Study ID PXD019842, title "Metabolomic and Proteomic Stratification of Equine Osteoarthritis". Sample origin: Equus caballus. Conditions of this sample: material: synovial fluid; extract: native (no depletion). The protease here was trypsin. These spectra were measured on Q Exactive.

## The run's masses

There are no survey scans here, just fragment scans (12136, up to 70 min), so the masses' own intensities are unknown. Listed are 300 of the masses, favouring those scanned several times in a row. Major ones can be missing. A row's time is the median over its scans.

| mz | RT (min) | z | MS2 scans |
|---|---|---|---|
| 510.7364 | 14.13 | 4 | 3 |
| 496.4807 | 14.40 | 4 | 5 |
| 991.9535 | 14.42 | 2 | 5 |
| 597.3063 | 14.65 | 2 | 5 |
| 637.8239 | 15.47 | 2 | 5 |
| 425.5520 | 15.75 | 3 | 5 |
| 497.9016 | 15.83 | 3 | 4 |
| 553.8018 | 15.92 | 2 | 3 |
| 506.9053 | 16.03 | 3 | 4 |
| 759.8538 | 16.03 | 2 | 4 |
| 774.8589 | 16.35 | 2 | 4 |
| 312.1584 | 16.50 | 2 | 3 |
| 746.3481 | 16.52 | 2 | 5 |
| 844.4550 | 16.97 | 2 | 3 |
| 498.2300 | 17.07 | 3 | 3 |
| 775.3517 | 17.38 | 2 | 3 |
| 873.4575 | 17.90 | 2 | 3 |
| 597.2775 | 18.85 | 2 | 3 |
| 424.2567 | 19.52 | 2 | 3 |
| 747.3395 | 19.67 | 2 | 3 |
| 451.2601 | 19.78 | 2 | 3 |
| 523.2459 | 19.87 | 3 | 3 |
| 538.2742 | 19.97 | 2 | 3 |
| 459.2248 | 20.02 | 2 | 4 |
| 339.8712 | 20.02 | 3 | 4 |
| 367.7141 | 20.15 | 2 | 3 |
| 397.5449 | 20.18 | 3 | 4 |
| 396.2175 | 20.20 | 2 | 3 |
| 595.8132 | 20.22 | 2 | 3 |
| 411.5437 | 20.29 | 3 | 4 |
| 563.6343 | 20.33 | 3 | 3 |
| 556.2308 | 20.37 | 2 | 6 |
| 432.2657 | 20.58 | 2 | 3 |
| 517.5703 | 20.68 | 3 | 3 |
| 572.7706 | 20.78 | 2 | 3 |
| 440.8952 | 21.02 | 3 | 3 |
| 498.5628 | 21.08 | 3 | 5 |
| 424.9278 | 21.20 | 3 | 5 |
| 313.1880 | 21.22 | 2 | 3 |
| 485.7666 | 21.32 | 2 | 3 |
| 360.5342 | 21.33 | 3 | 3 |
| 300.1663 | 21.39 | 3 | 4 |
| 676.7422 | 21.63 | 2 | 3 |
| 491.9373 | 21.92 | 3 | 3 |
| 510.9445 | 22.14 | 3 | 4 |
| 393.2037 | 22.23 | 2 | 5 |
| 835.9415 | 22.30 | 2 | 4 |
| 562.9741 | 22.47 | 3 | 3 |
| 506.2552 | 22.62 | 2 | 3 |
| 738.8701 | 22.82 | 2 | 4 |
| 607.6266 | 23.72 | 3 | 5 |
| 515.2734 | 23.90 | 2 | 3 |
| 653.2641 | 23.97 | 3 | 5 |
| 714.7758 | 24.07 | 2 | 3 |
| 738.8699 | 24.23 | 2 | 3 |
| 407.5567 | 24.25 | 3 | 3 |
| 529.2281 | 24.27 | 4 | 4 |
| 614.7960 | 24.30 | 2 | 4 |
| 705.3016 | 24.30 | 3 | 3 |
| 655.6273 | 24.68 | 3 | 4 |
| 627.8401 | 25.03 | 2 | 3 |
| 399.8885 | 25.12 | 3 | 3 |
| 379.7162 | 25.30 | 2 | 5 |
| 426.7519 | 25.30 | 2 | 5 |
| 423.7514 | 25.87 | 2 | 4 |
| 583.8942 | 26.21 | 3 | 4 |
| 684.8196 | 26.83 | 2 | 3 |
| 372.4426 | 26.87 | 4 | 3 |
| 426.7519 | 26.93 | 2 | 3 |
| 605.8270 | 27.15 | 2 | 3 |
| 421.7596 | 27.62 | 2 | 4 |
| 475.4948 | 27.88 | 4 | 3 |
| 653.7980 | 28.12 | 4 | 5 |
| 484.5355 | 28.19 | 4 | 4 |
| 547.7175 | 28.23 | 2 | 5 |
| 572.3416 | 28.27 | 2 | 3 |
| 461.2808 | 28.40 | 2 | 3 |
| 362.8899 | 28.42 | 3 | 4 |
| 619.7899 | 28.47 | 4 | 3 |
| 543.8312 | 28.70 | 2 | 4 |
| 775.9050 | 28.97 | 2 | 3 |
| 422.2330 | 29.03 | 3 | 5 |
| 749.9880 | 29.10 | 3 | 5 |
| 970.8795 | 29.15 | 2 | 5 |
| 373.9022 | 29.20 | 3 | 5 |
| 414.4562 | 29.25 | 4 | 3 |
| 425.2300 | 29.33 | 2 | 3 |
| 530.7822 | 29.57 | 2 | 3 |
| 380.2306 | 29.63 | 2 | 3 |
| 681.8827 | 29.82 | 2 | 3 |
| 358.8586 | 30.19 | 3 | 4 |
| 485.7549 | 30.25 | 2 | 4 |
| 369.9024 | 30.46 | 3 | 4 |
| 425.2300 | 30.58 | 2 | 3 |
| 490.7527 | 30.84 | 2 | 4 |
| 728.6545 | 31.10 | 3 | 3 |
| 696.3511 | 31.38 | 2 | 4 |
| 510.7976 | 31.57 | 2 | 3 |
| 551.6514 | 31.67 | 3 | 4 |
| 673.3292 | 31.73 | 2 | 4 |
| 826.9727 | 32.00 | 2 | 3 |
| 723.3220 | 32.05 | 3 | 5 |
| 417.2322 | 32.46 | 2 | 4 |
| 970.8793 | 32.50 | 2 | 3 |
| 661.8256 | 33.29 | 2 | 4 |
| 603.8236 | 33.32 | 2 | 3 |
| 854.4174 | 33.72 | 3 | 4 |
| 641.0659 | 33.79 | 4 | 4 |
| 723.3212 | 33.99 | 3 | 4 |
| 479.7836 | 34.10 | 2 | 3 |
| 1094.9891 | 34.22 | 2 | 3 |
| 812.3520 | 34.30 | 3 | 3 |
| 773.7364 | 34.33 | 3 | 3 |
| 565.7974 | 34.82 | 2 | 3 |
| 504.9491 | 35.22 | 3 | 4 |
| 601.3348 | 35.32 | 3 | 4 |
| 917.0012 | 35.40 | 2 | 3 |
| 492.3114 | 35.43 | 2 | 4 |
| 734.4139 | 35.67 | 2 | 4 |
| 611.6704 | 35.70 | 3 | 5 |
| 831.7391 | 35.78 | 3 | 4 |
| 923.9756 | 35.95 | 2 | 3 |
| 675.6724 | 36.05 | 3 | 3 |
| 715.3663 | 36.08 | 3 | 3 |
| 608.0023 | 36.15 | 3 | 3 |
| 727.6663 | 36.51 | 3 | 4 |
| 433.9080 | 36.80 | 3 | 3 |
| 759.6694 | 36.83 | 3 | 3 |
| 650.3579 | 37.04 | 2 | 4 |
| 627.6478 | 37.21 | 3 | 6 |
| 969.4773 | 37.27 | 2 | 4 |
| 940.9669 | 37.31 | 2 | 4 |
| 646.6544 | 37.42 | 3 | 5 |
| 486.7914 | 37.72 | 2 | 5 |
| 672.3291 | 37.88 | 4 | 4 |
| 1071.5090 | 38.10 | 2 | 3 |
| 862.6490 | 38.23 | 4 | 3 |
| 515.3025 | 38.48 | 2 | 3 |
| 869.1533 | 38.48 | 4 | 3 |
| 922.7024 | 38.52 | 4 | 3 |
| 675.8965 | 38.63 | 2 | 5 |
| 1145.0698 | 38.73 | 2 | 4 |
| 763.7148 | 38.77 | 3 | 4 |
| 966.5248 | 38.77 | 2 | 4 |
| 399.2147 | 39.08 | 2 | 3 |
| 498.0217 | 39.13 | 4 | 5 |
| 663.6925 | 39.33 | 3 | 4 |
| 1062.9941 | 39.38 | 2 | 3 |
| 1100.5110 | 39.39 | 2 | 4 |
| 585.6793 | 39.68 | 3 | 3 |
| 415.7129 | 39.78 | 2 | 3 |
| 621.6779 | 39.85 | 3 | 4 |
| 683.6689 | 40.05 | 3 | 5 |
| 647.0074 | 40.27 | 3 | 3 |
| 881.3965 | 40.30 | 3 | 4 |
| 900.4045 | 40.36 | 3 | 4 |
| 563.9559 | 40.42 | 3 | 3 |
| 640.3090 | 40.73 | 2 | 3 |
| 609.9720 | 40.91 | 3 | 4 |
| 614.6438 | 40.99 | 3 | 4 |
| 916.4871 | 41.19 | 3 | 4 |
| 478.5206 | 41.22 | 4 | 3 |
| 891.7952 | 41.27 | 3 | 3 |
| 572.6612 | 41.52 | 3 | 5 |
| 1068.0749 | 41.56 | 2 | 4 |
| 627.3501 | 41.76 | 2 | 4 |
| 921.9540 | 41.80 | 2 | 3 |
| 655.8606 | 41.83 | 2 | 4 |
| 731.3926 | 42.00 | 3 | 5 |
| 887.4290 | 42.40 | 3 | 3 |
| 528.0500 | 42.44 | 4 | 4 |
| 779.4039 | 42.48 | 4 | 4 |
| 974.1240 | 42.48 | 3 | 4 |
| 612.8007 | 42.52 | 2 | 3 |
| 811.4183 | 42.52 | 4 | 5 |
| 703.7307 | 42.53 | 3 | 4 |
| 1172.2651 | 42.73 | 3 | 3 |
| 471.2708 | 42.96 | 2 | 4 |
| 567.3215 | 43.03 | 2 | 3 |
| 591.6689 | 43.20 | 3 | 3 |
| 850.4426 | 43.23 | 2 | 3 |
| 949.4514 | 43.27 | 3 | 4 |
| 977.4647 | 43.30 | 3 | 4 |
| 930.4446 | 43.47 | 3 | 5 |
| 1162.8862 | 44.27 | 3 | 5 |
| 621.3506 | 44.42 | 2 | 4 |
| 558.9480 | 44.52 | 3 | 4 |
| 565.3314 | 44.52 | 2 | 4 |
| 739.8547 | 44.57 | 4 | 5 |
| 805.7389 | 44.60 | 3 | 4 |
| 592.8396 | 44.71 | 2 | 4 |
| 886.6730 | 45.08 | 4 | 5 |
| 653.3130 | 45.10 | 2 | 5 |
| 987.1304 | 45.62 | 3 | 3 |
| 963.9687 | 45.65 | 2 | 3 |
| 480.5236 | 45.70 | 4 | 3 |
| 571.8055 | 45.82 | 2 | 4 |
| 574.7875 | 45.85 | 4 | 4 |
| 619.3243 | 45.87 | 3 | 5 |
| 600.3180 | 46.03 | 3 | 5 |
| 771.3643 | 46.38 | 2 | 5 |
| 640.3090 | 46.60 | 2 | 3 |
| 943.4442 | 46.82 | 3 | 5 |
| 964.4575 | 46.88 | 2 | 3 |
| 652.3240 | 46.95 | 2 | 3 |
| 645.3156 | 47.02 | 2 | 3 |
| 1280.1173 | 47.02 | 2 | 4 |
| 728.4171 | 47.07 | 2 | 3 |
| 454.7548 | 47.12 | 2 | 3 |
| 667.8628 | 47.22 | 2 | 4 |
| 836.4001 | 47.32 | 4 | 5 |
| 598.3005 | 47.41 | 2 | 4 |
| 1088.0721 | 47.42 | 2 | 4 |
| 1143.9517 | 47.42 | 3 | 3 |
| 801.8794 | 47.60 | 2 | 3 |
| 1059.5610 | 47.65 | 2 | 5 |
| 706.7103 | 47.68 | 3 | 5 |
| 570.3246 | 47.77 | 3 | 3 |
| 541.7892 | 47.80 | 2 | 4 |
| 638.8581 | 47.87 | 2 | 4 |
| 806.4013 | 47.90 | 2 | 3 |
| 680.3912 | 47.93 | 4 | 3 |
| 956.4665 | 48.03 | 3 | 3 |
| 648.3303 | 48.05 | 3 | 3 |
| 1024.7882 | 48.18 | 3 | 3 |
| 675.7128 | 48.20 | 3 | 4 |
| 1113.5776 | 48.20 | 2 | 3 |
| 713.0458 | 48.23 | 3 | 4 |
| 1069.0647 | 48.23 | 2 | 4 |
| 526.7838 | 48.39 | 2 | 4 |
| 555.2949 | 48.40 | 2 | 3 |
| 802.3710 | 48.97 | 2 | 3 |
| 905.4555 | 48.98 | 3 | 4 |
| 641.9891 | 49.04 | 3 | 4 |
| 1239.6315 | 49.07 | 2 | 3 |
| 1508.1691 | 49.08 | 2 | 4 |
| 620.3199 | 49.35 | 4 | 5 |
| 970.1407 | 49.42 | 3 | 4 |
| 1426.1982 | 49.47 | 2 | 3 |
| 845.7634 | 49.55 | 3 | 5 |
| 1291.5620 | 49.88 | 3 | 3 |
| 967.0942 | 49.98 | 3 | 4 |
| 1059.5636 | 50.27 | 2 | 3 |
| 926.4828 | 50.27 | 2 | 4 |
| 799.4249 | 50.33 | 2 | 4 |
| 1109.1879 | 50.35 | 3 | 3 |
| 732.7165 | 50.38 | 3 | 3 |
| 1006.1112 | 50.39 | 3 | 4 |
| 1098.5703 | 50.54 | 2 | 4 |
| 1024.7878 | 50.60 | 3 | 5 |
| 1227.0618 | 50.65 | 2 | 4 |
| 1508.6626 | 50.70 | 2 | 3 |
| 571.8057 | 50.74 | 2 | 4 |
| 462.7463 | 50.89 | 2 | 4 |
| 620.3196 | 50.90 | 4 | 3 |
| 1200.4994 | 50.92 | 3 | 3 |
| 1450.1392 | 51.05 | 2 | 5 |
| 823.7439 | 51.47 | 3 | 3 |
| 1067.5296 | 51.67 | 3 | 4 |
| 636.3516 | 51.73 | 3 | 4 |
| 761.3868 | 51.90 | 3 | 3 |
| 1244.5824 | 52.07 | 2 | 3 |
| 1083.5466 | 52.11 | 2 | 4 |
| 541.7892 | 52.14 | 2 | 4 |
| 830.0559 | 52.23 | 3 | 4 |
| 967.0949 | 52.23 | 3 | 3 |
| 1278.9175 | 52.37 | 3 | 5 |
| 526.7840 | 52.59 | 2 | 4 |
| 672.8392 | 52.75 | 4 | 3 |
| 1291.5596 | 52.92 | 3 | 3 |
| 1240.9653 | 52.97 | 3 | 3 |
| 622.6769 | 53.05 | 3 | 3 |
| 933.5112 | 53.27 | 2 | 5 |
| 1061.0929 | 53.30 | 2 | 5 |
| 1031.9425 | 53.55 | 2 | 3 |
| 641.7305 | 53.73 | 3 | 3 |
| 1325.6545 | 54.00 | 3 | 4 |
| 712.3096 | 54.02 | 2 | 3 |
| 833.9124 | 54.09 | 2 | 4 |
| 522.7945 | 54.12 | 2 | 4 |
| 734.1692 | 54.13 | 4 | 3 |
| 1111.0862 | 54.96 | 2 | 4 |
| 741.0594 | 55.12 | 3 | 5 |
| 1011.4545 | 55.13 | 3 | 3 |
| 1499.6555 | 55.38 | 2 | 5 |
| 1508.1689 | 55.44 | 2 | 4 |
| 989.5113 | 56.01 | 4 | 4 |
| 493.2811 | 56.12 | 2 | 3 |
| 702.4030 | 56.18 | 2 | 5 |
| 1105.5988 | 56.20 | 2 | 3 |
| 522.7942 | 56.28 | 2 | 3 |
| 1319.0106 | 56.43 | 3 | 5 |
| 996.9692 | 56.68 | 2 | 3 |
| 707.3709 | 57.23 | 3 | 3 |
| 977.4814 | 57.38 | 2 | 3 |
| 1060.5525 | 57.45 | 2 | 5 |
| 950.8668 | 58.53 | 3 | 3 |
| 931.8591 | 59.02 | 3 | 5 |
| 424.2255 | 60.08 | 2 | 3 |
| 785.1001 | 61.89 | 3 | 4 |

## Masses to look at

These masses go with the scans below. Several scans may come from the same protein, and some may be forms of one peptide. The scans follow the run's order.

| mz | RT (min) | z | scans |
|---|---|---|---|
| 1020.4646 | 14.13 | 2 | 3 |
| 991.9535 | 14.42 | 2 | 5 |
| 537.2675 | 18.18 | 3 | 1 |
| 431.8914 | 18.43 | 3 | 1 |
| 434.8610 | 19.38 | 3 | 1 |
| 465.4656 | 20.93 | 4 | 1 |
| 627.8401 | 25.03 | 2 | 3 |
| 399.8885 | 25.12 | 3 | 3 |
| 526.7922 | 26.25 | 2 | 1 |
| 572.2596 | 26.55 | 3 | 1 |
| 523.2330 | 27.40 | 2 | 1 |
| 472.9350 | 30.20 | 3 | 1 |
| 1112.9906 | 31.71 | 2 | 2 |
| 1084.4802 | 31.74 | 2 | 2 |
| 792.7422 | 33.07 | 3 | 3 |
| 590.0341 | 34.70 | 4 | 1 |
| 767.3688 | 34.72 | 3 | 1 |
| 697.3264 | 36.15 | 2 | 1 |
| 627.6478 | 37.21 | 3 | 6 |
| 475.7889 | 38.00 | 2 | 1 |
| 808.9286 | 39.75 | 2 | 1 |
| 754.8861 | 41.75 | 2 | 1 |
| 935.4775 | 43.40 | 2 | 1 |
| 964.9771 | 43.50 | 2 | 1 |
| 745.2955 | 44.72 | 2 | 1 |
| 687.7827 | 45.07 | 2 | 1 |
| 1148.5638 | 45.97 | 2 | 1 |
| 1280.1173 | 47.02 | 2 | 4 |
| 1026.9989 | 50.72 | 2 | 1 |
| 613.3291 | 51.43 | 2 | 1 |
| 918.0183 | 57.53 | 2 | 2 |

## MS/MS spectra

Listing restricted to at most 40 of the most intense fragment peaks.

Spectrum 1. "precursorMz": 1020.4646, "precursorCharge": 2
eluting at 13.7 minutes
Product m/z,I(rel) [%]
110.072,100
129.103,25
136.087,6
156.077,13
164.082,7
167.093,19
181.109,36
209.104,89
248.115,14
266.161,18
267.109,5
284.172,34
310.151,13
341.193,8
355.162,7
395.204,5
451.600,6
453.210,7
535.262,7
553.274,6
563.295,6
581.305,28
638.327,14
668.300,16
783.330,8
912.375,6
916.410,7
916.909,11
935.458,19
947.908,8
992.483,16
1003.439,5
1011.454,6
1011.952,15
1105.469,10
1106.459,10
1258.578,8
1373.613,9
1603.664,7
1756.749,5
Hits:
1) HATKDDNEH[Carbamidomethyl]PQEPAEHK, 0.60
2) HATKDDNE[Carbamidomethyl]HPQEPAEHK, 0.15
Protein: Serpin family A member 1 (SERPINA1, F7CYP1), if the peptide is right
Matched peaks for the leading candidate:
imm H 110.072
y1-H2O 129.103
a2 181.109
b2 209.104
y2-H2O 266.161
internal EH 267.109
y2 284.172
b3 310.151
internal PQE 355.162
y3-H2O 395.204
b5-H2O 535.262
b5 553.274
y5-H2O 563.295
y5 581.305
b6 668.300
y15++ 916.410
y15++ isotope 916.909
y8 935.458
precursor-H2O++ 1011.454
precursor-NH3++ 1011.952
b9 1105.469
y10 1258.578
b15 1756.749

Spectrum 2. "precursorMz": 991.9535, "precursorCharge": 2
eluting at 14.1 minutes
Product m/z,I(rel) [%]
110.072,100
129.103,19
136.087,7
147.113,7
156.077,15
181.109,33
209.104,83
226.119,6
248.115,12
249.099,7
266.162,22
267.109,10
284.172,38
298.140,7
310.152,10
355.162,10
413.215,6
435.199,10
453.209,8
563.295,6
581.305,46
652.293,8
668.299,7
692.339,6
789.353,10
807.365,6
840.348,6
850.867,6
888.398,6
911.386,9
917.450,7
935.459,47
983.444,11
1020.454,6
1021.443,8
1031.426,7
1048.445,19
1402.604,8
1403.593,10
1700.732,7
Hits:
1) HATKDDNEHPQEPAEHK, 0.99
Protein: Serpin family A member 1 (SERPINA1, F7CYP1)
Matched peaks:
imm H 110.072
y1-H2O 129.103
y1 147.113
a2 181.109
b2 209.104
internal PQ 226.119
internal EH-H2O 249.099
y2-H2O 266.162
internal EH 267.109
y2 284.172
internal EPA 298.140
b3 310.152
internal PQE 355.162
y3 413.215
internal PAEH 435.199
y5-H2O 563.295
y5 581.305
internal PQEPAE 652.293
b6 668.299
y6-H2O 692.339
b8 911.386
y8-H2O 917.450
y8 935.459
precursor-NH3++ 983.444
a9 1020.454
b9-NH3 1031.426
b9 1048.445
b12 1402.604

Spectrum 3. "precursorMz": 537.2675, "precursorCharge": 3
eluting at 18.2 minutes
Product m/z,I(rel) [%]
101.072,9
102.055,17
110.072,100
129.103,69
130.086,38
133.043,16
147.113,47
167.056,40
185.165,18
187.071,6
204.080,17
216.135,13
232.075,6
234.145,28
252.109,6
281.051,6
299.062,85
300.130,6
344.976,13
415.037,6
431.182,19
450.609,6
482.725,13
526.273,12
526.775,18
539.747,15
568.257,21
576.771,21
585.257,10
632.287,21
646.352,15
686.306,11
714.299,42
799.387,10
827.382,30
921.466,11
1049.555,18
Hits:
1) C[Carbamidomethyl]RNPGELHNGQISK, 0.99
Protein: Complement component 4 binding protein alpha (C4BPA, A0A3Q2HVB6)
Matched peaks:
imm Q 101.072
imm E 102.055
imm H 110.072
y1-H2O 129.103
y1-NH3 130.086
a1 133.043
y1 147.113
internal GE 187.071
y2-H2O 216.135
y2 234.145
internal HN 252.109
internal NGQ 300.130
b3 431.182
b8++ 482.725
b9++ 539.747
b10++ 568.257
b5 585.257
b11++ 632.287
y6 646.352
a6 686.306
b6 714.299
a7 799.387
b7 827.382

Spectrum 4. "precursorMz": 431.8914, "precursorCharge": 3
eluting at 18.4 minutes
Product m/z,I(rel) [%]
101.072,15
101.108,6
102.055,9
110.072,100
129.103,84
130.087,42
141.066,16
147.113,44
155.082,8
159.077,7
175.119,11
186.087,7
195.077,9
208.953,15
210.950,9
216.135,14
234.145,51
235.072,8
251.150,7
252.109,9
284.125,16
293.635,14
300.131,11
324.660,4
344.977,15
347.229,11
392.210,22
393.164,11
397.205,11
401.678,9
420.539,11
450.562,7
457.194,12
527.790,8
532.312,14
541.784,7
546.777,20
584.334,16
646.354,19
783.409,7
Relative to scan 3, the neutral mass is about 316.13 Da lighter. Recurring here: that scan's y1, y2 and y6. Moved by the same mass, divided by the ion's charge: that scan's b8++ to 324.660 (b6++ here).
Hits:
1) NPGELHNGQISK, 0.99
Protein: Complement component 4 binding protein alpha (C4BPA, A0A3Q2HVB6)
Matched peaks:
imm Q 101.072
imm K 101.108
imm E 102.055
imm H 110.072
y1-H2O 129.103
y1-NH3 130.087
y1 147.113
internal PG 155.082
internal GQ 186.087
b2-NH3 195.077
y2-H2O 216.135
y2 234.145
internal LH 251.150
internal HN 252.109
internal PGE 284.125
internal NGQ 300.131
b6++ 324.660
y3 347.229
y7++ 392.210
b8-NH3++ 401.678
y5 532.312
y10++ 541.784
y6 646.354
y7 783.409

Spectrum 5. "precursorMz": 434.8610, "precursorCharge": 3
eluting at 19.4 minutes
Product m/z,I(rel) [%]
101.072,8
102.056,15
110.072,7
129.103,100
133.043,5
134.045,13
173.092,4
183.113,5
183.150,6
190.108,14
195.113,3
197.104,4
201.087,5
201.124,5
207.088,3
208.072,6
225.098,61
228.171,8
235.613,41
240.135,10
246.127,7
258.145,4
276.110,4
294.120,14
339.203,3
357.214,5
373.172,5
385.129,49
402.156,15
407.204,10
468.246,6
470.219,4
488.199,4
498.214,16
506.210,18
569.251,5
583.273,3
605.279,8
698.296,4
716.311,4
Hits:
1) SHC[Carbamidomethyl]IAEVKEDD, 0.99
Protein: Albumin (ALB, P35747)
Matched peaks:
imm E 102.056
imm H 110.072
imm C(cam) 133.043
y1 134.045
a2 197.104
b2-H2O 207.088
b2 225.098
internal EVK-H2O 339.203
internal EVK 357.214
internal KED 373.172
b3 385.129
a4 470.219
y4-H2O 488.199
b4 498.214
y4 506.210
b5 569.251
y5 605.279
b6 698.296
y6-H2O 716.311

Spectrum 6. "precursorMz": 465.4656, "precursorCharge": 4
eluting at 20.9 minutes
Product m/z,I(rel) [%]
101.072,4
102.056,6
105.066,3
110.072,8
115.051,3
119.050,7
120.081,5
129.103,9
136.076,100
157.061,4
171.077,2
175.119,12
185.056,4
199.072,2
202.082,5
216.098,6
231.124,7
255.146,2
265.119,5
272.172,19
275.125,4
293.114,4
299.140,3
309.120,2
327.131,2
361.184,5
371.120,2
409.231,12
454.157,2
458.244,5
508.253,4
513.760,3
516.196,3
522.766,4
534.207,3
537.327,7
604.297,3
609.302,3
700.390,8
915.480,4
Hits:
1) SNEGTYYESQYKHPR, 0.99
Protein: Ceruloplasmin (CP, F6PQ46)
Matched peaks:
imm Q 101.072
imm E 102.056
imm H 110.072
imm Y 136.076
y1 175.119
b2-NH3 185.056
b2 202.082
internal SQ 216.098
y2-NH3 255.146
internal TY 265.119
y2 272.172
internal YE 293.114
b4-NH3 371.120
y3 409.231
y7++ 458.244
y8-H2O++ 513.760
y8++ 522.766
y4 537.327
y9++ 604.297
y5 700.390
y7 915.480

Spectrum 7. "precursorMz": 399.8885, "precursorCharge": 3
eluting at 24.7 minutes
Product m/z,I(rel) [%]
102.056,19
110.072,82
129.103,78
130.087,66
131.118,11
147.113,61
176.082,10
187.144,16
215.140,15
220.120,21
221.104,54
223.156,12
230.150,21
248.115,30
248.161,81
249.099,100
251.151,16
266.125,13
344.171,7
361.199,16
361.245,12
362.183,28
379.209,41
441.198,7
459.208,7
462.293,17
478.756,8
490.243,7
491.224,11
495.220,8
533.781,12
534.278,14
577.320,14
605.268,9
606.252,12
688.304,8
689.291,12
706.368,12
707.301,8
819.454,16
Hits:
1) LQHLEDTLTK, 0.99
Protein: Serpin family A member 1 (SERPINA1, F7CYP1)
Matched peaks:
imm E 102.056
imm H 110.072
y1-H2O 129.103
y1-NH3 130.087
y1 147.113
internal TL-CO 187.144
internal TL 215.140
internal HL-CO 223.156
y2-H2O 230.150
y2 248.161
internal HL 251.151
internal QH 266.125
b3-H2O 361.199
y3 361.245
b3-NH3 362.183
b3 379.209
internal LEDT 459.208
y4 462.293
y8++ 478.756
internal HLED 495.220
y9-H2O++ 533.781
y9-NH3++ 534.278
y5 577.320
y6 706.368
y7 819.454

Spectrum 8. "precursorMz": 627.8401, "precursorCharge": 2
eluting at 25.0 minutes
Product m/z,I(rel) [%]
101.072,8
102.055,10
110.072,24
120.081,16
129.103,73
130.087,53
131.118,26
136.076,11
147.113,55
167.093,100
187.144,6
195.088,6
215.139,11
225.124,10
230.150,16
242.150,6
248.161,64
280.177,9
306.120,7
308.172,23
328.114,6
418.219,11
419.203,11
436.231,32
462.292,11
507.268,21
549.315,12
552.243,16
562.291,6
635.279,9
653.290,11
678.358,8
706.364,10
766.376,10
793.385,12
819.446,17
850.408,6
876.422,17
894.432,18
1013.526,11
Against scan 7, this peptide measures about 57.02 Da heavier. Recurring here: that scan's y1, y2, y4, y6 and y7. Shifted by that mass, divided by the ion's charge: that scan's b3 to 436.231, y8++ to 507.268.
Hits:
1) LQH[Carbamidomethyl]LEDTLTK, 0.90
Protein: Serpin family A member 1 (SERPINA1, F7CYP1)
Matched peaks:
imm Q 101.072
imm E 102.055
imm H 110.072
y1-H2O 129.103
y1-NH3 130.087
y1 147.113
internal TL-CO 187.144
internal TL 215.139
b2-NH3 225.124
y2-H2O 230.150
b2 242.150
y2 248.161
internal H[Carbamidomethyl]L-CO 280.177
internal H[Carbamidomethyl]L 308.172
b3-H2O 418.219
b3-NH3 419.203
b3 436.231
y4 462.292
y8++ 507.268
b4 549.315
internal H[Carbamidomethyl]LED 552.243
y9-H2O++ 562.291
b5 678.358
y6 706.364
b6 793.385
y7 819.446
b7-H2O 876.422
b7 894.432
y8 1013.526

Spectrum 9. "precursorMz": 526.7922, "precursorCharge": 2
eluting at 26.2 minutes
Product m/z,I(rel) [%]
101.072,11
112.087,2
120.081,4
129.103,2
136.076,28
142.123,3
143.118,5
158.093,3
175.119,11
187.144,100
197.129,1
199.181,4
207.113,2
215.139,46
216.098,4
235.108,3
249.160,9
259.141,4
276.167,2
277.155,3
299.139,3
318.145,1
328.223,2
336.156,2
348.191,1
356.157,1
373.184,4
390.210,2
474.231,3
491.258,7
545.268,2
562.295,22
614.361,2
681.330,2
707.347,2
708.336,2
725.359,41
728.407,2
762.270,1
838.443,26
Hits:
1) TLIYATNTR, 0.99
Protein: Immunoglobulin V-set domain-containing protein (A0A5F5PZ33)
Matched peaks:
imm R-NH3 112.087
imm Y 136.076
y1-NH3 158.093
y1 175.119
a2 187.144
b2-H2O 197.129
internal YA-CO 207.113
b2 215.139
internal TN 216.098
internal YA 235.108
internal IY-CO 249.160
y2-NH3 259.141
y2 276.167
internal IY 277.155
internal YAT-H2O 318.145
b3 328.223
internal YAT 336.156
internal IYA 348.191
y3-NH3 373.184
y3 390.210
y4-NH3 474.231
y4 491.258
y5-NH3 545.268
y5 562.295
y6-H2O 707.347
y6-NH3 708.336
y6 725.359
y7 838.443

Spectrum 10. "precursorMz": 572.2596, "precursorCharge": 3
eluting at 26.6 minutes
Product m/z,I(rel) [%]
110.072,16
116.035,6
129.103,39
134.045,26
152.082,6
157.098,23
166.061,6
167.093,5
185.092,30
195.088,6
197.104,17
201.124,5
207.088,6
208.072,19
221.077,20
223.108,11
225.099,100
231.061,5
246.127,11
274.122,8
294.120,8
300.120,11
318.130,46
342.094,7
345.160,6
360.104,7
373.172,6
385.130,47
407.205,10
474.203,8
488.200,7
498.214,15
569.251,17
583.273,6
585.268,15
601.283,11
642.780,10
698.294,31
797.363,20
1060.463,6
Relative to scan 5, the neutral mass is about 412.20 Da heavier. Recurring here: that scan's b2, b3, b4, b5, b6 and y1.
Hits:
1) SHC[Carbamidomethyl]IAEVKEDDLPSD, 0.99
Protein: Albumin (ALB, P35747)
Matched peaks:
imm H 110.072
y1-H2O 116.035
y1 134.045
internal PS-CO 157.098
internal PS 185.092
a2 197.104
b2-H2O 207.088
y2 221.077
b2 225.099
internal DD 231.061
internal C[Carbamidomethyl]I-CO 246.127
internal C[Carbamidomethyl]I 274.122
y3-H2O 300.120
y3 318.130
internal EDD-H2O 342.094
internal C[Carbamidomethyl]IA 345.160
internal EDD 360.104
internal KED 373.172
b3 385.130
internal C[Carbamidomethyl]IAE 474.203
internal KEDD 488.200
b4 498.214
b5 569.251
b10++ 585.268
b11++ 642.780
b6 698.294
b7 797.363

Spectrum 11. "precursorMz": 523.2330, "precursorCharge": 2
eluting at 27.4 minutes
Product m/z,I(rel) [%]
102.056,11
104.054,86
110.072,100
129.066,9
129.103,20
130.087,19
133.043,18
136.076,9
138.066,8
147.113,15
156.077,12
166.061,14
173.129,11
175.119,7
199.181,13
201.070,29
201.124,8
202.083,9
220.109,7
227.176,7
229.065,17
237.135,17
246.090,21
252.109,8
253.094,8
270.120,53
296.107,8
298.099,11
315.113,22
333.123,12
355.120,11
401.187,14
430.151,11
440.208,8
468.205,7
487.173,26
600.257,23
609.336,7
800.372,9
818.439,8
Hits:
1) MNSLLGC[Carbamidomethyl]HN, 0.99
Protein: Hemopexin (HPX, F6X1I8)
Matched peaks:
imm M 104.054
imm H 110.072
imm C(cam) 133.043
internal SL-CO 173.129
internal LL-CO 199.181
internal SL 201.124
internal NS 202.083
internal LL 227.176
b2-NH3 229.065
b2 246.090
y2-H2O 252.109
y2-NH3 253.094
y2 270.120
internal C[Carbamidomethyl]H 298.099
b3-H2O 315.113
b3 333.123
internal GC[Carbamidomethyl]H 355.120
y3 430.151
internal LGC[Carbamidomethyl]H 468.205
y4 487.173
y5 600.257
y7 800.372

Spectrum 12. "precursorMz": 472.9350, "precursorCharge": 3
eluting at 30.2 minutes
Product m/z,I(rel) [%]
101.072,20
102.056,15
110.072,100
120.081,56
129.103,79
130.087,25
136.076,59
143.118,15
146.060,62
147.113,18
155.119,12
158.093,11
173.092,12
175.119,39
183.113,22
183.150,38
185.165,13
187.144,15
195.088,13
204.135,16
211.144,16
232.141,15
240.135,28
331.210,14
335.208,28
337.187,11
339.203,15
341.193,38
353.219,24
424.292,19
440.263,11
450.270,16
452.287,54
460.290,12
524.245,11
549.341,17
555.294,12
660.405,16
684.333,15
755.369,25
Hits:
1) [Gln->pyro-Glu]-QKLVPLAEDVHGK, 0.99
Protein: Apolipoprotein A-IV (APOA4, A0A5F5PEE6)
Matched peaks:
imm Q 101.072
imm E 102.056
imm H 110.072
y1-H2O 129.103
y1-NH3 130.087
y1 147.113
y2 204.135
b2 240.135
b3-H2O 335.208
y3 341.193
b3 353.219
a4 424.292
y4 440.263
b4 452.287
b5 549.341
y5 555.294
y6 684.333
y7 755.369

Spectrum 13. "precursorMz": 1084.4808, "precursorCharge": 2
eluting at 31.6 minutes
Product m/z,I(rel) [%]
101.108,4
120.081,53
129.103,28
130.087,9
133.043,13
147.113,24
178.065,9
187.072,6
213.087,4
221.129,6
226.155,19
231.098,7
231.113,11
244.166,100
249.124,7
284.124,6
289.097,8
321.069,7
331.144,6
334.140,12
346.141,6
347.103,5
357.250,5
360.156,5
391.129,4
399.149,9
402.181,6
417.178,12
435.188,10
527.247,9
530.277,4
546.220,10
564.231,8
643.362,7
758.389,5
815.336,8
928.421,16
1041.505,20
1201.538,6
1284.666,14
Hits:
1) ADFTEC[Carbamidomethyl]C[Carbamidomethyl]PADDKAGC[Carbamidomethyl]LIPK, 0.90
Protein: a variant or close relative of Albumin (ALB, P35747)
Matched peaks:
imm K 101.108
imm F 120.081
y1-H2O 129.103
y1-NH3 130.087
imm C(cam) 133.043
y1 147.113
b2 187.072
internal TE-H2O 213.087
internal FT-CO 221.129
y2-H2O 226.155
internal TE 231.098
internal FT-H2O 231.113
y2 244.166
internal FT 249.124
internal PAD 284.124
internal AGC[Carbamidomethyl] 289.097
internal C[Carbamidomethyl]C[Carbamidomethyl] 321.069
internal GC[Carbamidomethyl]L 331.144
b3 334.140
y3 357.250
internal TEC[Carbamidomethyl] 391.129
internal PADD 399.149
internal AGC[Carbamidomethyl]L 402.181
b4-H2O 417.178
b4 435.188
internal PADDK 527.247
b5-H2O 546.220
b5 564.231
y12 1284.666

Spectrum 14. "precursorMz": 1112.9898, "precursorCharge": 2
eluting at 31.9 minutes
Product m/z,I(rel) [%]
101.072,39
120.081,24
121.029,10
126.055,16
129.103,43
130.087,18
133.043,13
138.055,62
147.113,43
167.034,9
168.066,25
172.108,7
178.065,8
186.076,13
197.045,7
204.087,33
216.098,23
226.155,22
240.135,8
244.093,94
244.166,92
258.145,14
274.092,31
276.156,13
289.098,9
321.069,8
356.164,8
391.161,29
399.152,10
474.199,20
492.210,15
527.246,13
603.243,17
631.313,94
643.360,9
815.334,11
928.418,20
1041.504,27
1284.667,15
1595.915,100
Hits:
1) [Carbamidomethyl]-ADFTEC[Carbamidomethyl]C[Carbamidomethyl]PADDKAGC[Carbamidomethyl]LIPK, 0.40
Protein: a variant or close relative of Albumin (ALB, P35747), if the peptide is right
Matched peaks:
a1 101.072
imm F 120.081
y1-H2O 129.103
y1-NH3 130.087
imm C(cam) 133.043
y1 147.113
a2 216.098
y2-H2O 226.155
b2 244.093
y2 244.166
internal AGC[Carbamidomethyl] 289.098
internal C[Carbamidomethyl]C[Carbamidomethyl] 321.069
b3 391.161
internal PADD 399.152
b4-H2O 474.199
b4 492.210
internal PADDK 527.246
b5-H2O 603.243
y12 1284.667

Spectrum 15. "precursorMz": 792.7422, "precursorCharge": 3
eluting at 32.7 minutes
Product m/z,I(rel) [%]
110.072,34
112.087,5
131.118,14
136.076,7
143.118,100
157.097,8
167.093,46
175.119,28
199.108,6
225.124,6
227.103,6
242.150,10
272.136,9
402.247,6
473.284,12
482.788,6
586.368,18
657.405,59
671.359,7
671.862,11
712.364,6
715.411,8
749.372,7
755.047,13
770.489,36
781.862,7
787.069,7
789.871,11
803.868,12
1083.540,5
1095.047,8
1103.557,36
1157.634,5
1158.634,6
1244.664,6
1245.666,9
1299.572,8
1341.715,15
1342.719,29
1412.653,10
Hits: none found

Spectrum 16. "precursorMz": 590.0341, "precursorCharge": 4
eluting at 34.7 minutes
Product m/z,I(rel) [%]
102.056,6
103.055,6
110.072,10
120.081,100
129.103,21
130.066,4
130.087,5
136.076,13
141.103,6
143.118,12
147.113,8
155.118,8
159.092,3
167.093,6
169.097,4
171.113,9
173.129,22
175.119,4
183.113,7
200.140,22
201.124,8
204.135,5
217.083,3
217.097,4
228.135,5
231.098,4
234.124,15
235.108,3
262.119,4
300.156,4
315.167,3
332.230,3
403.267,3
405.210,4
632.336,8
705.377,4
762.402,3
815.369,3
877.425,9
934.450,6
Hits:
1) NLYHSEAFSINFGDTEEAK[Carbamidomethyl]K, 0.40
Protein: Serpin family A member 1 (SERPINA1, F7CYP1), if the peptide is right
Matched peaks:
imm E 102.056
imm H 110.072
imm F 120.081
y1-H2O 129.103
y1-NH3 130.087
imm Y 136.076
y1 147.113
internal SI-CO 173.129
internal SI-H2O 183.113
a2 200.140
internal SI 201.124
internal SE 217.083
internal FS-H2O 217.097
b2 228.135
internal TE 231.098
internal NF-CO 234.124
internal FS 235.108
internal NF 262.119
internal SIN 315.167
y2 332.230
y3 403.267
y6 762.402
b7 815.369
y7 877.425
y8 934.450

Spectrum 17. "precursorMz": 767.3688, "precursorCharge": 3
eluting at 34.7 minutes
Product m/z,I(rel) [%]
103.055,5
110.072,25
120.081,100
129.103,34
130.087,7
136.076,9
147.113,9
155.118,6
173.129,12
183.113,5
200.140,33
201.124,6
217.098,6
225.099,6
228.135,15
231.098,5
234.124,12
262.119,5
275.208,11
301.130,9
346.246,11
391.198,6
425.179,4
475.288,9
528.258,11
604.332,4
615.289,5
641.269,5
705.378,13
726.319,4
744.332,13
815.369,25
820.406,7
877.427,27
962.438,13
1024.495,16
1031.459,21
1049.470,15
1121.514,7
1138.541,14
Hits:
1) NLYHSEAFSINFGDTEEAKK, 0.99
Protein: Serpin family A member 1 (SERPINA1, F7CYP1)
Matched peaks:
imm H 110.072
imm F 120.081
y1-H2O 129.103
y1-NH3 130.087
imm Y 136.076
y1 147.113
internal SI-CO 173.129
internal SI-H2O 183.113
a2 200.140
internal SI 201.124
internal HS 225.099
b2 228.135
internal TE 231.098
internal NF-CO 234.124
internal NF 262.119
y2 275.208
internal YH 301.130
y3 346.246
b3 391.198
internal HSEA 425.179
y4 475.288
b4 528.258
y5 604.332
b5 615.289
y6 705.378
b6-H2O 726.319
b6 744.332
b7 815.369
y7 820.406
y8 877.427
b8 962.438
y9 1024.495
b9-H2O 1031.459
b9 1049.470
y10-NH3 1121.514
y10 1138.541

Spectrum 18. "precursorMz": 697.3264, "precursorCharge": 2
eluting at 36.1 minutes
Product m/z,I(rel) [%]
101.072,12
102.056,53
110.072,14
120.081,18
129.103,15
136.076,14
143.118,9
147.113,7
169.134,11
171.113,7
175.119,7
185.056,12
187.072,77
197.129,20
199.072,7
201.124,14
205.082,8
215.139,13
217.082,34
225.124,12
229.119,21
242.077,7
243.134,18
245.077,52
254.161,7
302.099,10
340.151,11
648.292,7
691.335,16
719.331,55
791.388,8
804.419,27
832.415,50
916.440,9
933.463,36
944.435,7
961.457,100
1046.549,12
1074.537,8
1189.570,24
Hits:
1) RPC[Carbamidomethyl]FSALELDEG, 0.99
Protein: Albumin (ALB, P35747)
Matched peaks:
imm E 102.056
imm F 120.081
y2-H2O 187.072
internal LD-CO 201.124
y2 205.082
internal LE-CO 215.139
internal DE-CO 217.082
internal LE-H2O 225.124
internal LD 229.119
internal LE 243.134
internal DE 245.077
b2 254.161
y3-H2O 302.099
b5 648.292
a6 691.335
b6 719.331
a7 804.419
b7 832.415
a8 933.463
b8-NH3 944.435
b8 961.457
a9 1046.549
b9 1074.537
b10 1189.570

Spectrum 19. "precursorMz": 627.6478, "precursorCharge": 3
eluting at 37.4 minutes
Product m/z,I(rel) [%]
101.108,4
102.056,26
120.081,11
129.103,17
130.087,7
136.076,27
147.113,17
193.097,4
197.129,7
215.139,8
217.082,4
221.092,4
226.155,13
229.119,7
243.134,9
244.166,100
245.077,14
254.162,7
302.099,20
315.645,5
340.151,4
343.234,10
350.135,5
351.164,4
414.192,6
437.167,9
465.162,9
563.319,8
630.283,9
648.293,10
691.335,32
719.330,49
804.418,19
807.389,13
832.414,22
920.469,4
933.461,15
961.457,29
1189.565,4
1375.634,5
Compared with scan 18, the neutral mass is about 487.28 Da heavier. The peaks in common include scan 18's b2, b5, b6, b7, b8 and b10.
Hits:
1) RPC[Carbamidomethyl]FSALELDEGYVPK, 0.99
Protein: Albumin (ALB, P35747)
Matched peaks:
imm K 101.108
imm E 102.056
imm F 120.081
y1-H2O 129.103
y1-NH3 130.087
imm Y 136.076
y1 147.113
internal GY-CO 193.097
internal VP 197.129
internal LE-CO 215.139
internal DE-CO 217.082
internal GY 221.092
y2-H2O 226.155
internal LD 229.119
internal LE 243.134
y2 244.166
internal DE 245.077
b2 254.162
internal DEG 302.099
b5-H2O++ 315.645
y3 343.234
internal EGY 350.135
b6-H2O++ 351.164
b3 414.192
internal DEGY 465.162
y5 563.319
b5-H2O 630.283
b5 648.293
a6 691.335
b6 719.330
a7 804.418
y7 807.389
b7 832.414
y8 920.469
a8 933.461
b8 961.457
b10 1189.565
b12 1375.634

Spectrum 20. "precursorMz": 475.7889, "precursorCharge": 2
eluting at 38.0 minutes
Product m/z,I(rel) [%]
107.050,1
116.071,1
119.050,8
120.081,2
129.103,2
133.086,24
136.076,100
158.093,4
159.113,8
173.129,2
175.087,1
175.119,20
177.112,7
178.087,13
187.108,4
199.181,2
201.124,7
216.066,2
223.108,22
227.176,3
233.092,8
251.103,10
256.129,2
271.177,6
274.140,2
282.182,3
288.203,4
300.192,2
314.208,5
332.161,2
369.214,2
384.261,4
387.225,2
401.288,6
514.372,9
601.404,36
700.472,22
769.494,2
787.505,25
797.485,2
Hits:
1) YSVSLLLR, 0.99
Protein: Albumin (ALB, P35747)
Matched peaks:
imm Y 136.076
y1-NH3 158.093
internal SV-CO 159.113
internal SL-CO 173.129
y1 175.119
internal SV 187.108
internal LL-CO 199.181
internal SL 201.124
a2 223.108
internal LL 227.176
b2-H2O 233.092
b2 251.103
internal SVS-H2O 256.129
y2-NH3 271.177
internal SVS 274.140
internal VSL-H2O 282.182
y2 288.203
internal VSL 300.192
internal SLL 314.208
b3-H2O 332.161
y3-NH3 384.261
internal SVSL 387.225
y3 401.288
y4 514.372
y5 601.404
y6 700.472
y7-H2O 769.494
y7 787.505

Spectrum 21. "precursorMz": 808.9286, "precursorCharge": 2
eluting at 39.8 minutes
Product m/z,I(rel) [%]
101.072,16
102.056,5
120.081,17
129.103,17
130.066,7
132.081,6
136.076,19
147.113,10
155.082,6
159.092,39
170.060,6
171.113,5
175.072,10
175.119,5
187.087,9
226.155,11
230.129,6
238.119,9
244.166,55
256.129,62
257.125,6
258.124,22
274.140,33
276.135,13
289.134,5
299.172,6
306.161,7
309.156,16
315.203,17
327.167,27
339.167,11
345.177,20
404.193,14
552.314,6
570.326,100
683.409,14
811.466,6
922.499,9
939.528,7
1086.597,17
Hits:
1) YGASWLQQIPGTAPK, 0.99
Protein: Immunoglobulin V-set domain-containing protein (A0A5F5PZ33)
Matched peaks:
imm Q 101.072
y1-H2O 129.103
imm Y 136.076
y1 147.113
internal PG 155.082
imm W 159.092
y2-H2O 226.155
internal PGT-H2O 238.119
y2 244.166
internal PGT 256.129
internal QQ 257.125
y3 315.203
internal PGTA 327.167
y6-H2O 552.314
y6 570.326
y7 683.409
y8 811.466
y9-NH3 922.499
y9 939.528

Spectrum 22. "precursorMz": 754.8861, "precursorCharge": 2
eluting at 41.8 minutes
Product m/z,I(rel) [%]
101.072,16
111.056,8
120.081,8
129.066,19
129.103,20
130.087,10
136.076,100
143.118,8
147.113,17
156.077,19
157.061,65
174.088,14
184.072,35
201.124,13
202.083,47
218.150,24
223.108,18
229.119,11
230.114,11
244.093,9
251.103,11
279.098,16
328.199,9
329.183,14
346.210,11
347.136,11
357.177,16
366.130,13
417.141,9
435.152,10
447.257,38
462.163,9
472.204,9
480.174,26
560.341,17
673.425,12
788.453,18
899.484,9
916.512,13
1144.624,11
Hits:
1) [Carbamidomethyl]-GSYDLQDLLTQAK, 0.70
Protein: Angiotensinogen (AGT, F6W4R2), if the peptide is right
Matched peaks:
imm Q 101.072
y1-H2O 129.103
y1-NH3 130.087
imm Y 136.076
y1 147.113
a2 174.088
b2-H2O 184.072
y2-NH3 201.124
b2 202.083
y2 218.150
internal SY-CO 223.108
internal DL 229.119
internal TQ 230.114
internal QD 244.093
internal SY 251.103
internal YD 279.098
y3-H2O 328.199
y3-NH3 329.183
y3 346.210
b3-H2O 347.136
internal DLQ 357.177
internal SYD 366.130
y4 447.257
b4-H2O 462.163
internal DLQD 472.204
b4 480.174
y5 560.341
y6 673.425
y7 788.453
y8-NH3 899.484
y8 916.512
y10 1144.624

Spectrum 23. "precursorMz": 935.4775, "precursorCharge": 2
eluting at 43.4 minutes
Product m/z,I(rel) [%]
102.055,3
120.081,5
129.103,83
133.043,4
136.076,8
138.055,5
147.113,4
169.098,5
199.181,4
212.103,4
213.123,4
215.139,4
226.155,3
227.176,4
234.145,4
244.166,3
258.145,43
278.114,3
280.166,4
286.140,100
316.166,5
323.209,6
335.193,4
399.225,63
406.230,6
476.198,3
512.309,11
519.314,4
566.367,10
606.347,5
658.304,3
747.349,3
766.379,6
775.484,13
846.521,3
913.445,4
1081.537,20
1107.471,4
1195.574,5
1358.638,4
Hits:
1) [Carbamidomethyl]-VELLYNPAFC[Carbamidomethyl]SLATSK, 0.75
Protein: Complement C3 (C3, A0A9L0RG95), if the peptide is right
Matched peaks:
imm E 102.055
imm F 120.081
a1 129.103
imm C(cam) 133.043
imm Y 136.076
y1 147.113
internal PA 169.098
internal LL-CO 199.181
internal NP 212.103
internal LL 227.176
y2 234.145
a2 258.145
internal YN 278.114
b2 286.140
internal PAF 316.166
y3 335.193
b3 399.225
y4 406.230
internal PAFC[Carbamidomethyl] 476.198
b4 512.309
y5 519.314
y6 606.347
y7 766.379
y8 913.445
y10 1081.537
y11 1195.574
y12 1358.638

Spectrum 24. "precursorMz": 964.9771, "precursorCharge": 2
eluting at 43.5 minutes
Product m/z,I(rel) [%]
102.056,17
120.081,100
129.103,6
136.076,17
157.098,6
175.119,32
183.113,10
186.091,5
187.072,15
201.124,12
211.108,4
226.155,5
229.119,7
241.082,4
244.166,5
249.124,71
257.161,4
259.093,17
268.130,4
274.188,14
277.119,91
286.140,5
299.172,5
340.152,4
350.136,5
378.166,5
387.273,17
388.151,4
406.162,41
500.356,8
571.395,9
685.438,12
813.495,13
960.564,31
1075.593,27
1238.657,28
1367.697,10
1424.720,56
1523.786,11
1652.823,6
Hits:
1) FEEVGEYDFQNALIVR, 0.99
Protein: Albumin (ALB, P35747)
Matched peaks:
imm E 102.056
imm F 120.081
internal VG-CO 129.103
imm Y 136.076
internal VG 157.098
y1 175.119
internal GE 187.072
internal EV-CO 201.124
internal EV-H2O 211.108
internal EV 229.119
internal EE-H2O 241.082
a2 249.124
y2-NH3 257.161
internal EE 259.093
internal EVG-H2O 268.130
y2 274.188
b2 277.119
internal EVG 286.140
internal NAL 299.172
internal GEY 350.136
a3 378.166
y3 387.273
b3-H2O 388.151
b3 406.162
y4 500.356
y5 571.395
y6 685.438
y7 813.495
y8 960.564
y9 1075.593
y10 1238.657
y11 1367.697
y12 1424.720
y13 1523.786
y14 1652.823

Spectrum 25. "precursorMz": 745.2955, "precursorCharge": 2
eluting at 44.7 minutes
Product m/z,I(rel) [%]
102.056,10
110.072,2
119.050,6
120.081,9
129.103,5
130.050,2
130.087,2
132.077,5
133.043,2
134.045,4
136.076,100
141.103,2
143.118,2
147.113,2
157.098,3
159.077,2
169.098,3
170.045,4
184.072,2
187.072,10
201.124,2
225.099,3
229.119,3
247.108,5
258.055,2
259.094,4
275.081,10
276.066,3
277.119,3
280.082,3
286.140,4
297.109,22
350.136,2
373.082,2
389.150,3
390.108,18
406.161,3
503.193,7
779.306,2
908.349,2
Hits:
1) NC[Carbamidomethyl]DLFEEVGEYD, 0.99
Protein: Albumin (ALB, P35747)
Matched peaks:
imm E 102.056
imm F 120.081
internal VG-CO 129.103
imm C(cam) 133.043
y1 134.045
imm Y 136.076
internal VG 157.098
internal GE-CO 159.077
internal GE 187.072
internal DL-CO 201.124
internal DL 229.119
b2-NH3 258.055
internal EE 259.094
b2 275.081
internal C[Carbamidomethyl]D 276.066
internal FE 277.119
internal EVG 286.140
y2 297.109
internal GEY 350.136
b3-NH3 373.082
internal C[Carbamidomethyl]DL 389.150
b3 390.108
internal FEE 406.161
b4 503.193
b6 779.306
b7 908.349

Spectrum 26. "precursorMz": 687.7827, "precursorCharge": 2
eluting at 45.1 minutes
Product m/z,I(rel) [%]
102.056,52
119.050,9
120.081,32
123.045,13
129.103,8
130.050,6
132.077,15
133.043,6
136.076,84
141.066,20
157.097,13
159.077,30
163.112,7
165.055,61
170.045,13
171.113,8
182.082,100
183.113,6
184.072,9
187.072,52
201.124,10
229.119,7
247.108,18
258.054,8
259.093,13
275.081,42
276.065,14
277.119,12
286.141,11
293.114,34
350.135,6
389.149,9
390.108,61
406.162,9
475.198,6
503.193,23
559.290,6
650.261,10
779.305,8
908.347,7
Relative to scan 25, the neutral mass is about 115.03 Da lighter. Shared peaks include that scan's b2, b3, b4, b6 and b7. Moved by the same mass: that scan's y2 to 182.082 (y1 here).
Hits:
1) NC[Carbamidomethyl]DLFEEVGEY, 0.99
Protein: Albumin (ALB, P35747)
Matched peaks:
imm E 102.056
imm F 120.081
internal VG-CO 129.103
imm C(cam) 133.043
imm Y 136.076
internal VG 157.097
internal GE-CO 159.077
y1 182.082
internal GE 187.072
internal DL-CO 201.124
internal DL 229.119
b2-NH3 258.054
internal EE 259.093
b2 275.081
internal C[Carbamidomethyl]D 276.065
internal FE 277.119
internal EVG 286.141
y2-H2O 293.114
y3-H2O 350.135
internal C[Carbamidomethyl]DL 389.149
b3 390.108
internal FEE 406.162
a4 475.198
b4 503.193
b5 650.261
b6 779.305
b7 908.347

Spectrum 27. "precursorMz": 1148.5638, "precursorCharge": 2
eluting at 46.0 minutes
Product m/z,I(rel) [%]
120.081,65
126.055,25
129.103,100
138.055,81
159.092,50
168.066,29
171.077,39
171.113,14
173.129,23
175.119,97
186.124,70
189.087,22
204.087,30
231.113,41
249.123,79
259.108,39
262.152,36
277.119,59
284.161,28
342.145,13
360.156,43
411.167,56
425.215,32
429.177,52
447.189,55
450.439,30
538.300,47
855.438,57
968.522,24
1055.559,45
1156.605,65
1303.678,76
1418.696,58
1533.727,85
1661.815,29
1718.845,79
Hits:
1) EFTSLGKDDFTSLSMVLYSR, 0.99
Protein: Vitamin D-binding protein (GC, F6T0P6)
Matched peaks:
imm F 120.081
internal TS-H2O 171.077
internal LG 171.113
y1 175.119
internal GK 186.124
internal TS 189.087
a2 249.123
b2-H2O 259.108
y2 262.152
b2 277.119
b3-H2O 360.156
y3 425.215
b4-H2O 447.189
y4 538.300
y7 855.438
y8 968.522
y9 1055.559
y10 1156.605
y11 1303.678
y12 1418.696
y13 1533.727
y14 1661.815
y15 1718.845

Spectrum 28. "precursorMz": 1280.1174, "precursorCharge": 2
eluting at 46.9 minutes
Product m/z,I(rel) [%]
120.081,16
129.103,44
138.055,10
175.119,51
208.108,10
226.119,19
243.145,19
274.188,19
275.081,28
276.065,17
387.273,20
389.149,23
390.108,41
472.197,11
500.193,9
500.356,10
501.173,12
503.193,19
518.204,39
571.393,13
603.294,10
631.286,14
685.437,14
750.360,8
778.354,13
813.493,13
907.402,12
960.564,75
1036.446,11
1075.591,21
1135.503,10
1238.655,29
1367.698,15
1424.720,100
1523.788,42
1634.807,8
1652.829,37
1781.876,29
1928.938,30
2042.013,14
Relative to scan 24, this peptide measures about 630.28 Da heavier. Shared peaks include scan 24's y7, y8, y9, y10, y11, y12, y13 and y14. Moved by the same mass: scan 24's b2 to 907.402 (b7 here), b3 to 1036.446 (b8 here).
Hits:
1) KNC[Carbamidomethyl]DLFEEVGEYDFQNALIVR, 0.99
Protein: Albumin (ALB, P35747)
Matched peaks:
imm F 120.081
y1 175.119
b2-NH3 226.119
b2 243.145
y2 274.188
internal NC[Carbamidomethyl] 275.081
internal C[Carbamidomethyl]D 276.065
y3 387.273
internal C[Carbamidomethyl]DL 389.149
internal NC[Carbamidomethyl]D 390.108
b4-H2O 500.193
y4 500.356
b4-NH3 501.173
internal NC[Carbamidomethyl]DL 503.193
b4 518.204
y5 571.393
a5 603.294
b5 631.286
y6 685.437
a6 750.360
b6 778.354
y7 813.493
b7 907.402
y8 960.564
b8 1036.446
y9 1075.591
b9 1135.503
y10 1238.655
y11 1367.698
y12 1424.720
y13 1523.788
y14-H2O 1634.807
y14 1652.829
y15 1781.876
y16 1928.938
y17 2042.013

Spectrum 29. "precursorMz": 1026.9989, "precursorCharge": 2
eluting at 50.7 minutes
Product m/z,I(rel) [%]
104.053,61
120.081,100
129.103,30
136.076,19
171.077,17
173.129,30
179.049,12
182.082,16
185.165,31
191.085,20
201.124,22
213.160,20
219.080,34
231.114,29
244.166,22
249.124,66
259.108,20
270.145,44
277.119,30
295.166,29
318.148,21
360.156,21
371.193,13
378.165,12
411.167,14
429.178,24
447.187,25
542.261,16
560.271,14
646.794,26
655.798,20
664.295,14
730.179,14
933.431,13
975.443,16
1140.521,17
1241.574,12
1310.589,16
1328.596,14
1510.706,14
Relative to scan 27, the neutral mass is about 243.13 Da lighter. Recurring here: scan 27's b2. Moved by the same mass: that scan's y3 to 182.082 (y1 here), y4 to 295.166 (y2 here).
Hits:
1) EFTSLGKDDFTSLSMVLY, 0.90
Protein: Vitamin D-binding protein (GC, F6T0P6)
Matched peaks:
imm M 104.053
imm F 120.081
imm Y 136.076
internal SL-CO 173.129
y1 182.082
internal VL-CO 185.165
internal SM-CO 191.085
internal SL 201.124
internal VL 213.160
internal SM 219.080
a2 249.124
b2-H2O 259.108
b2 277.119
y2 295.166
internal SMV 318.148
b3-H2O 360.156
b3 378.165
b4-H2O 447.187
b5-H2O 560.271
b12-H2O++ 655.798
b9-H2O 975.443
b10 1140.521
b11 1241.574
b12-H2O 1310.589
b12 1328.596
b14-H2O 1510.706

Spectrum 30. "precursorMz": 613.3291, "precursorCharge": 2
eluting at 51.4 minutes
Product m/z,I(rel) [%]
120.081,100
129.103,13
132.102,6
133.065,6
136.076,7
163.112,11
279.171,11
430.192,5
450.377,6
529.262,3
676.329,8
Hits:
1) DAKDVFLGTFL, 0.99
Protein: Albumin (ALB, P35747)
Matched peaks:
imm F 120.081
y1 132.102
y2 279.171
b4 430.192
b5 529.262
b6 676.329

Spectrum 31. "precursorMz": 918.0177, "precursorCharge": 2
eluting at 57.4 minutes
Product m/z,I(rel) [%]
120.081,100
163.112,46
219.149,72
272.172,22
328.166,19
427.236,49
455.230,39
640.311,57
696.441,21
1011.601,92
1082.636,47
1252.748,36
Hits:
1) [Gln->pyro-Glu]-QPFVQGLAPFAPITLPR, 0.90
Protein: Angiotensinogen (AGT, F6W4R2)
Matched peaks:
imm F 120.081
y2 272.172
a3 328.166
a4 427.236
b4 455.230
b6 640.311
y6 696.441
y9 1011.601
y10 1082.636
y12 1252.748

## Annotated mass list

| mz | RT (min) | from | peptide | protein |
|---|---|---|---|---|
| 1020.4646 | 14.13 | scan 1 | HATKDDNEH[Carbamidomethyl]PQEPAEHK (uncertain) | SERPINA1, if the peptide is right |
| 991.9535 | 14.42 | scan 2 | HATKDDNEHPQEPAEHK | SERPINA1 |
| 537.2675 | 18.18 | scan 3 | C[Carbamidomethyl]RNPGELHNGQISK | C4BPA |
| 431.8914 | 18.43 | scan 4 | NPGELHNGQISK | C4BPA |
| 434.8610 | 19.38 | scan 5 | SHC[Carbamidomethyl]IAEVKEDD | ALB |
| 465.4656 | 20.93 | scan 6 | SNEGTYYESQYKHPR | Ceruloplasmin (F6PQ46) |
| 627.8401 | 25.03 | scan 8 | LQH[Carbamidomethyl]LEDTLTK | SERPINA1 |
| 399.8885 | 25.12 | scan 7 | LQHLEDTLTK | SERPINA1 |
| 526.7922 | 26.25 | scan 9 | TLIYATNTR | Immunoglobulin V-set domain-containing protein (A0A5F5PZ33) |
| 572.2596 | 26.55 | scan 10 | SHC[Carbamidomethyl]IAEVKEDDLPSD | ALB |
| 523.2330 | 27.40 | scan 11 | MNSLLGC[Carbamidomethyl]HN | HPX |
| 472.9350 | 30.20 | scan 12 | [Gln->pyro-Glu]-QKLVPLAEDVHGK | APOA4 |
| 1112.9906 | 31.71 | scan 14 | [Carbamidomethyl]-ADFTEC[Carbamidomethyl]C[Carbamidomethyl]PADDKAGC[Carbamidomethyl]LIPK (only a guess) | a variant or close relative of ALB, if the peptide is right |
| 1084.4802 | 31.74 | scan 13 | ADFTEC[Carbamidomethyl]C[Carbamidomethyl]PADDKAGC[Carbamidomethyl]LIPK | a variant or close relative of ALB |
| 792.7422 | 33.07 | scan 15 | not assigned | - |
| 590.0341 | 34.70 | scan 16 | NLYHSEAFSINFGDTEEAK[Carbamidomethyl]K (only a guess) | SERPINA1, if the peptide is right |
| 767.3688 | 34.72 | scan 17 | NLYHSEAFSINFGDTEEAKK | SERPINA1 |
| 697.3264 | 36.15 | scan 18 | RPC[Carbamidomethyl]FSALELDEG | ALB |
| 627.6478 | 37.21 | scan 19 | RPC[Carbamidomethyl]FSALELDEGYVPK | ALB |
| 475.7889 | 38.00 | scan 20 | YSVSLLLR | ALB |
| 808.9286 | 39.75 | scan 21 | YGASWLQQIPGTAPK | Immunoglobulin V-set domain-containing protein (A0A5F5PZ33) |
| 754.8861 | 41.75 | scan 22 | [Carbamidomethyl]-GSYDLQDLLTQAK (uncertain) | AGT, if the peptide is right |
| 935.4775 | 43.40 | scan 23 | [Carbamidomethyl]-VELLYNPAFC[Carbamidomethyl]SLATSK (uncertain) | Complement C3 (A0A9L0RG95), if the peptide is right |
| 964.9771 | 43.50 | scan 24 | FEEVGEYDFQNALIVR | ALB |
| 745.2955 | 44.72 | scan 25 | NC[Carbamidomethyl]DLFEEVGEYD | ALB |
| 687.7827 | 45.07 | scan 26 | NC[Carbamidomethyl]DLFEEVGEY | ALB |
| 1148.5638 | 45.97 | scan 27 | EFTSLGKDDFTSLSMVLYSR | Vitamin D-binding protein (F6T0P6) |
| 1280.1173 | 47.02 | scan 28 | KNC[Carbamidomethyl]DLFEEVGEYDFQNALIVR | ALB |
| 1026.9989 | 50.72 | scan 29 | EFTSLGKDDFTSLSMVLY | Vitamin D-binding protein (F6T0P6) |
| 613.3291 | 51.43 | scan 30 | DAKDVFLGTFL | ALB |
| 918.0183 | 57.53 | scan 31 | [Gln->pyro-Glu]-QPFVQGLAPFAPITLPR | AGT |

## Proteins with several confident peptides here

- Scans 2, 7, 8 and 17: 3 peptides of Serpin family A member 1 (SERPINA1, F7CYP1). These scans cover residues 36-52, 163-182 and 287-296 of its 421 residues. Scans 1 and 16 may belong here too.
- Scans 3 and 4: 2 peptides of Complement component 4 binding protein alpha (C4BPA, A0A3Q2HVB6). These scans cover residues 231-244 of its 714 residues.
- Scans 5, 10, 13, 18, 19, 20, 24, 25, 26, 28 and 30: 11 peptides of Albumin (ALB, P35747) or of its close relatives. Scan 14 may belong here too.
- Scans 9 and 21: 2 peptides of Immunoglobulin V-set domain-containing protein (A0A5F5PZ33). These scans cover residues 73-96 of its 177 residues.
- Scans 27 and 29: 2 peptides of Vitamin D-binding protein (GC, F6T0P6). These scans cover residues 45-64 of its 488 residues.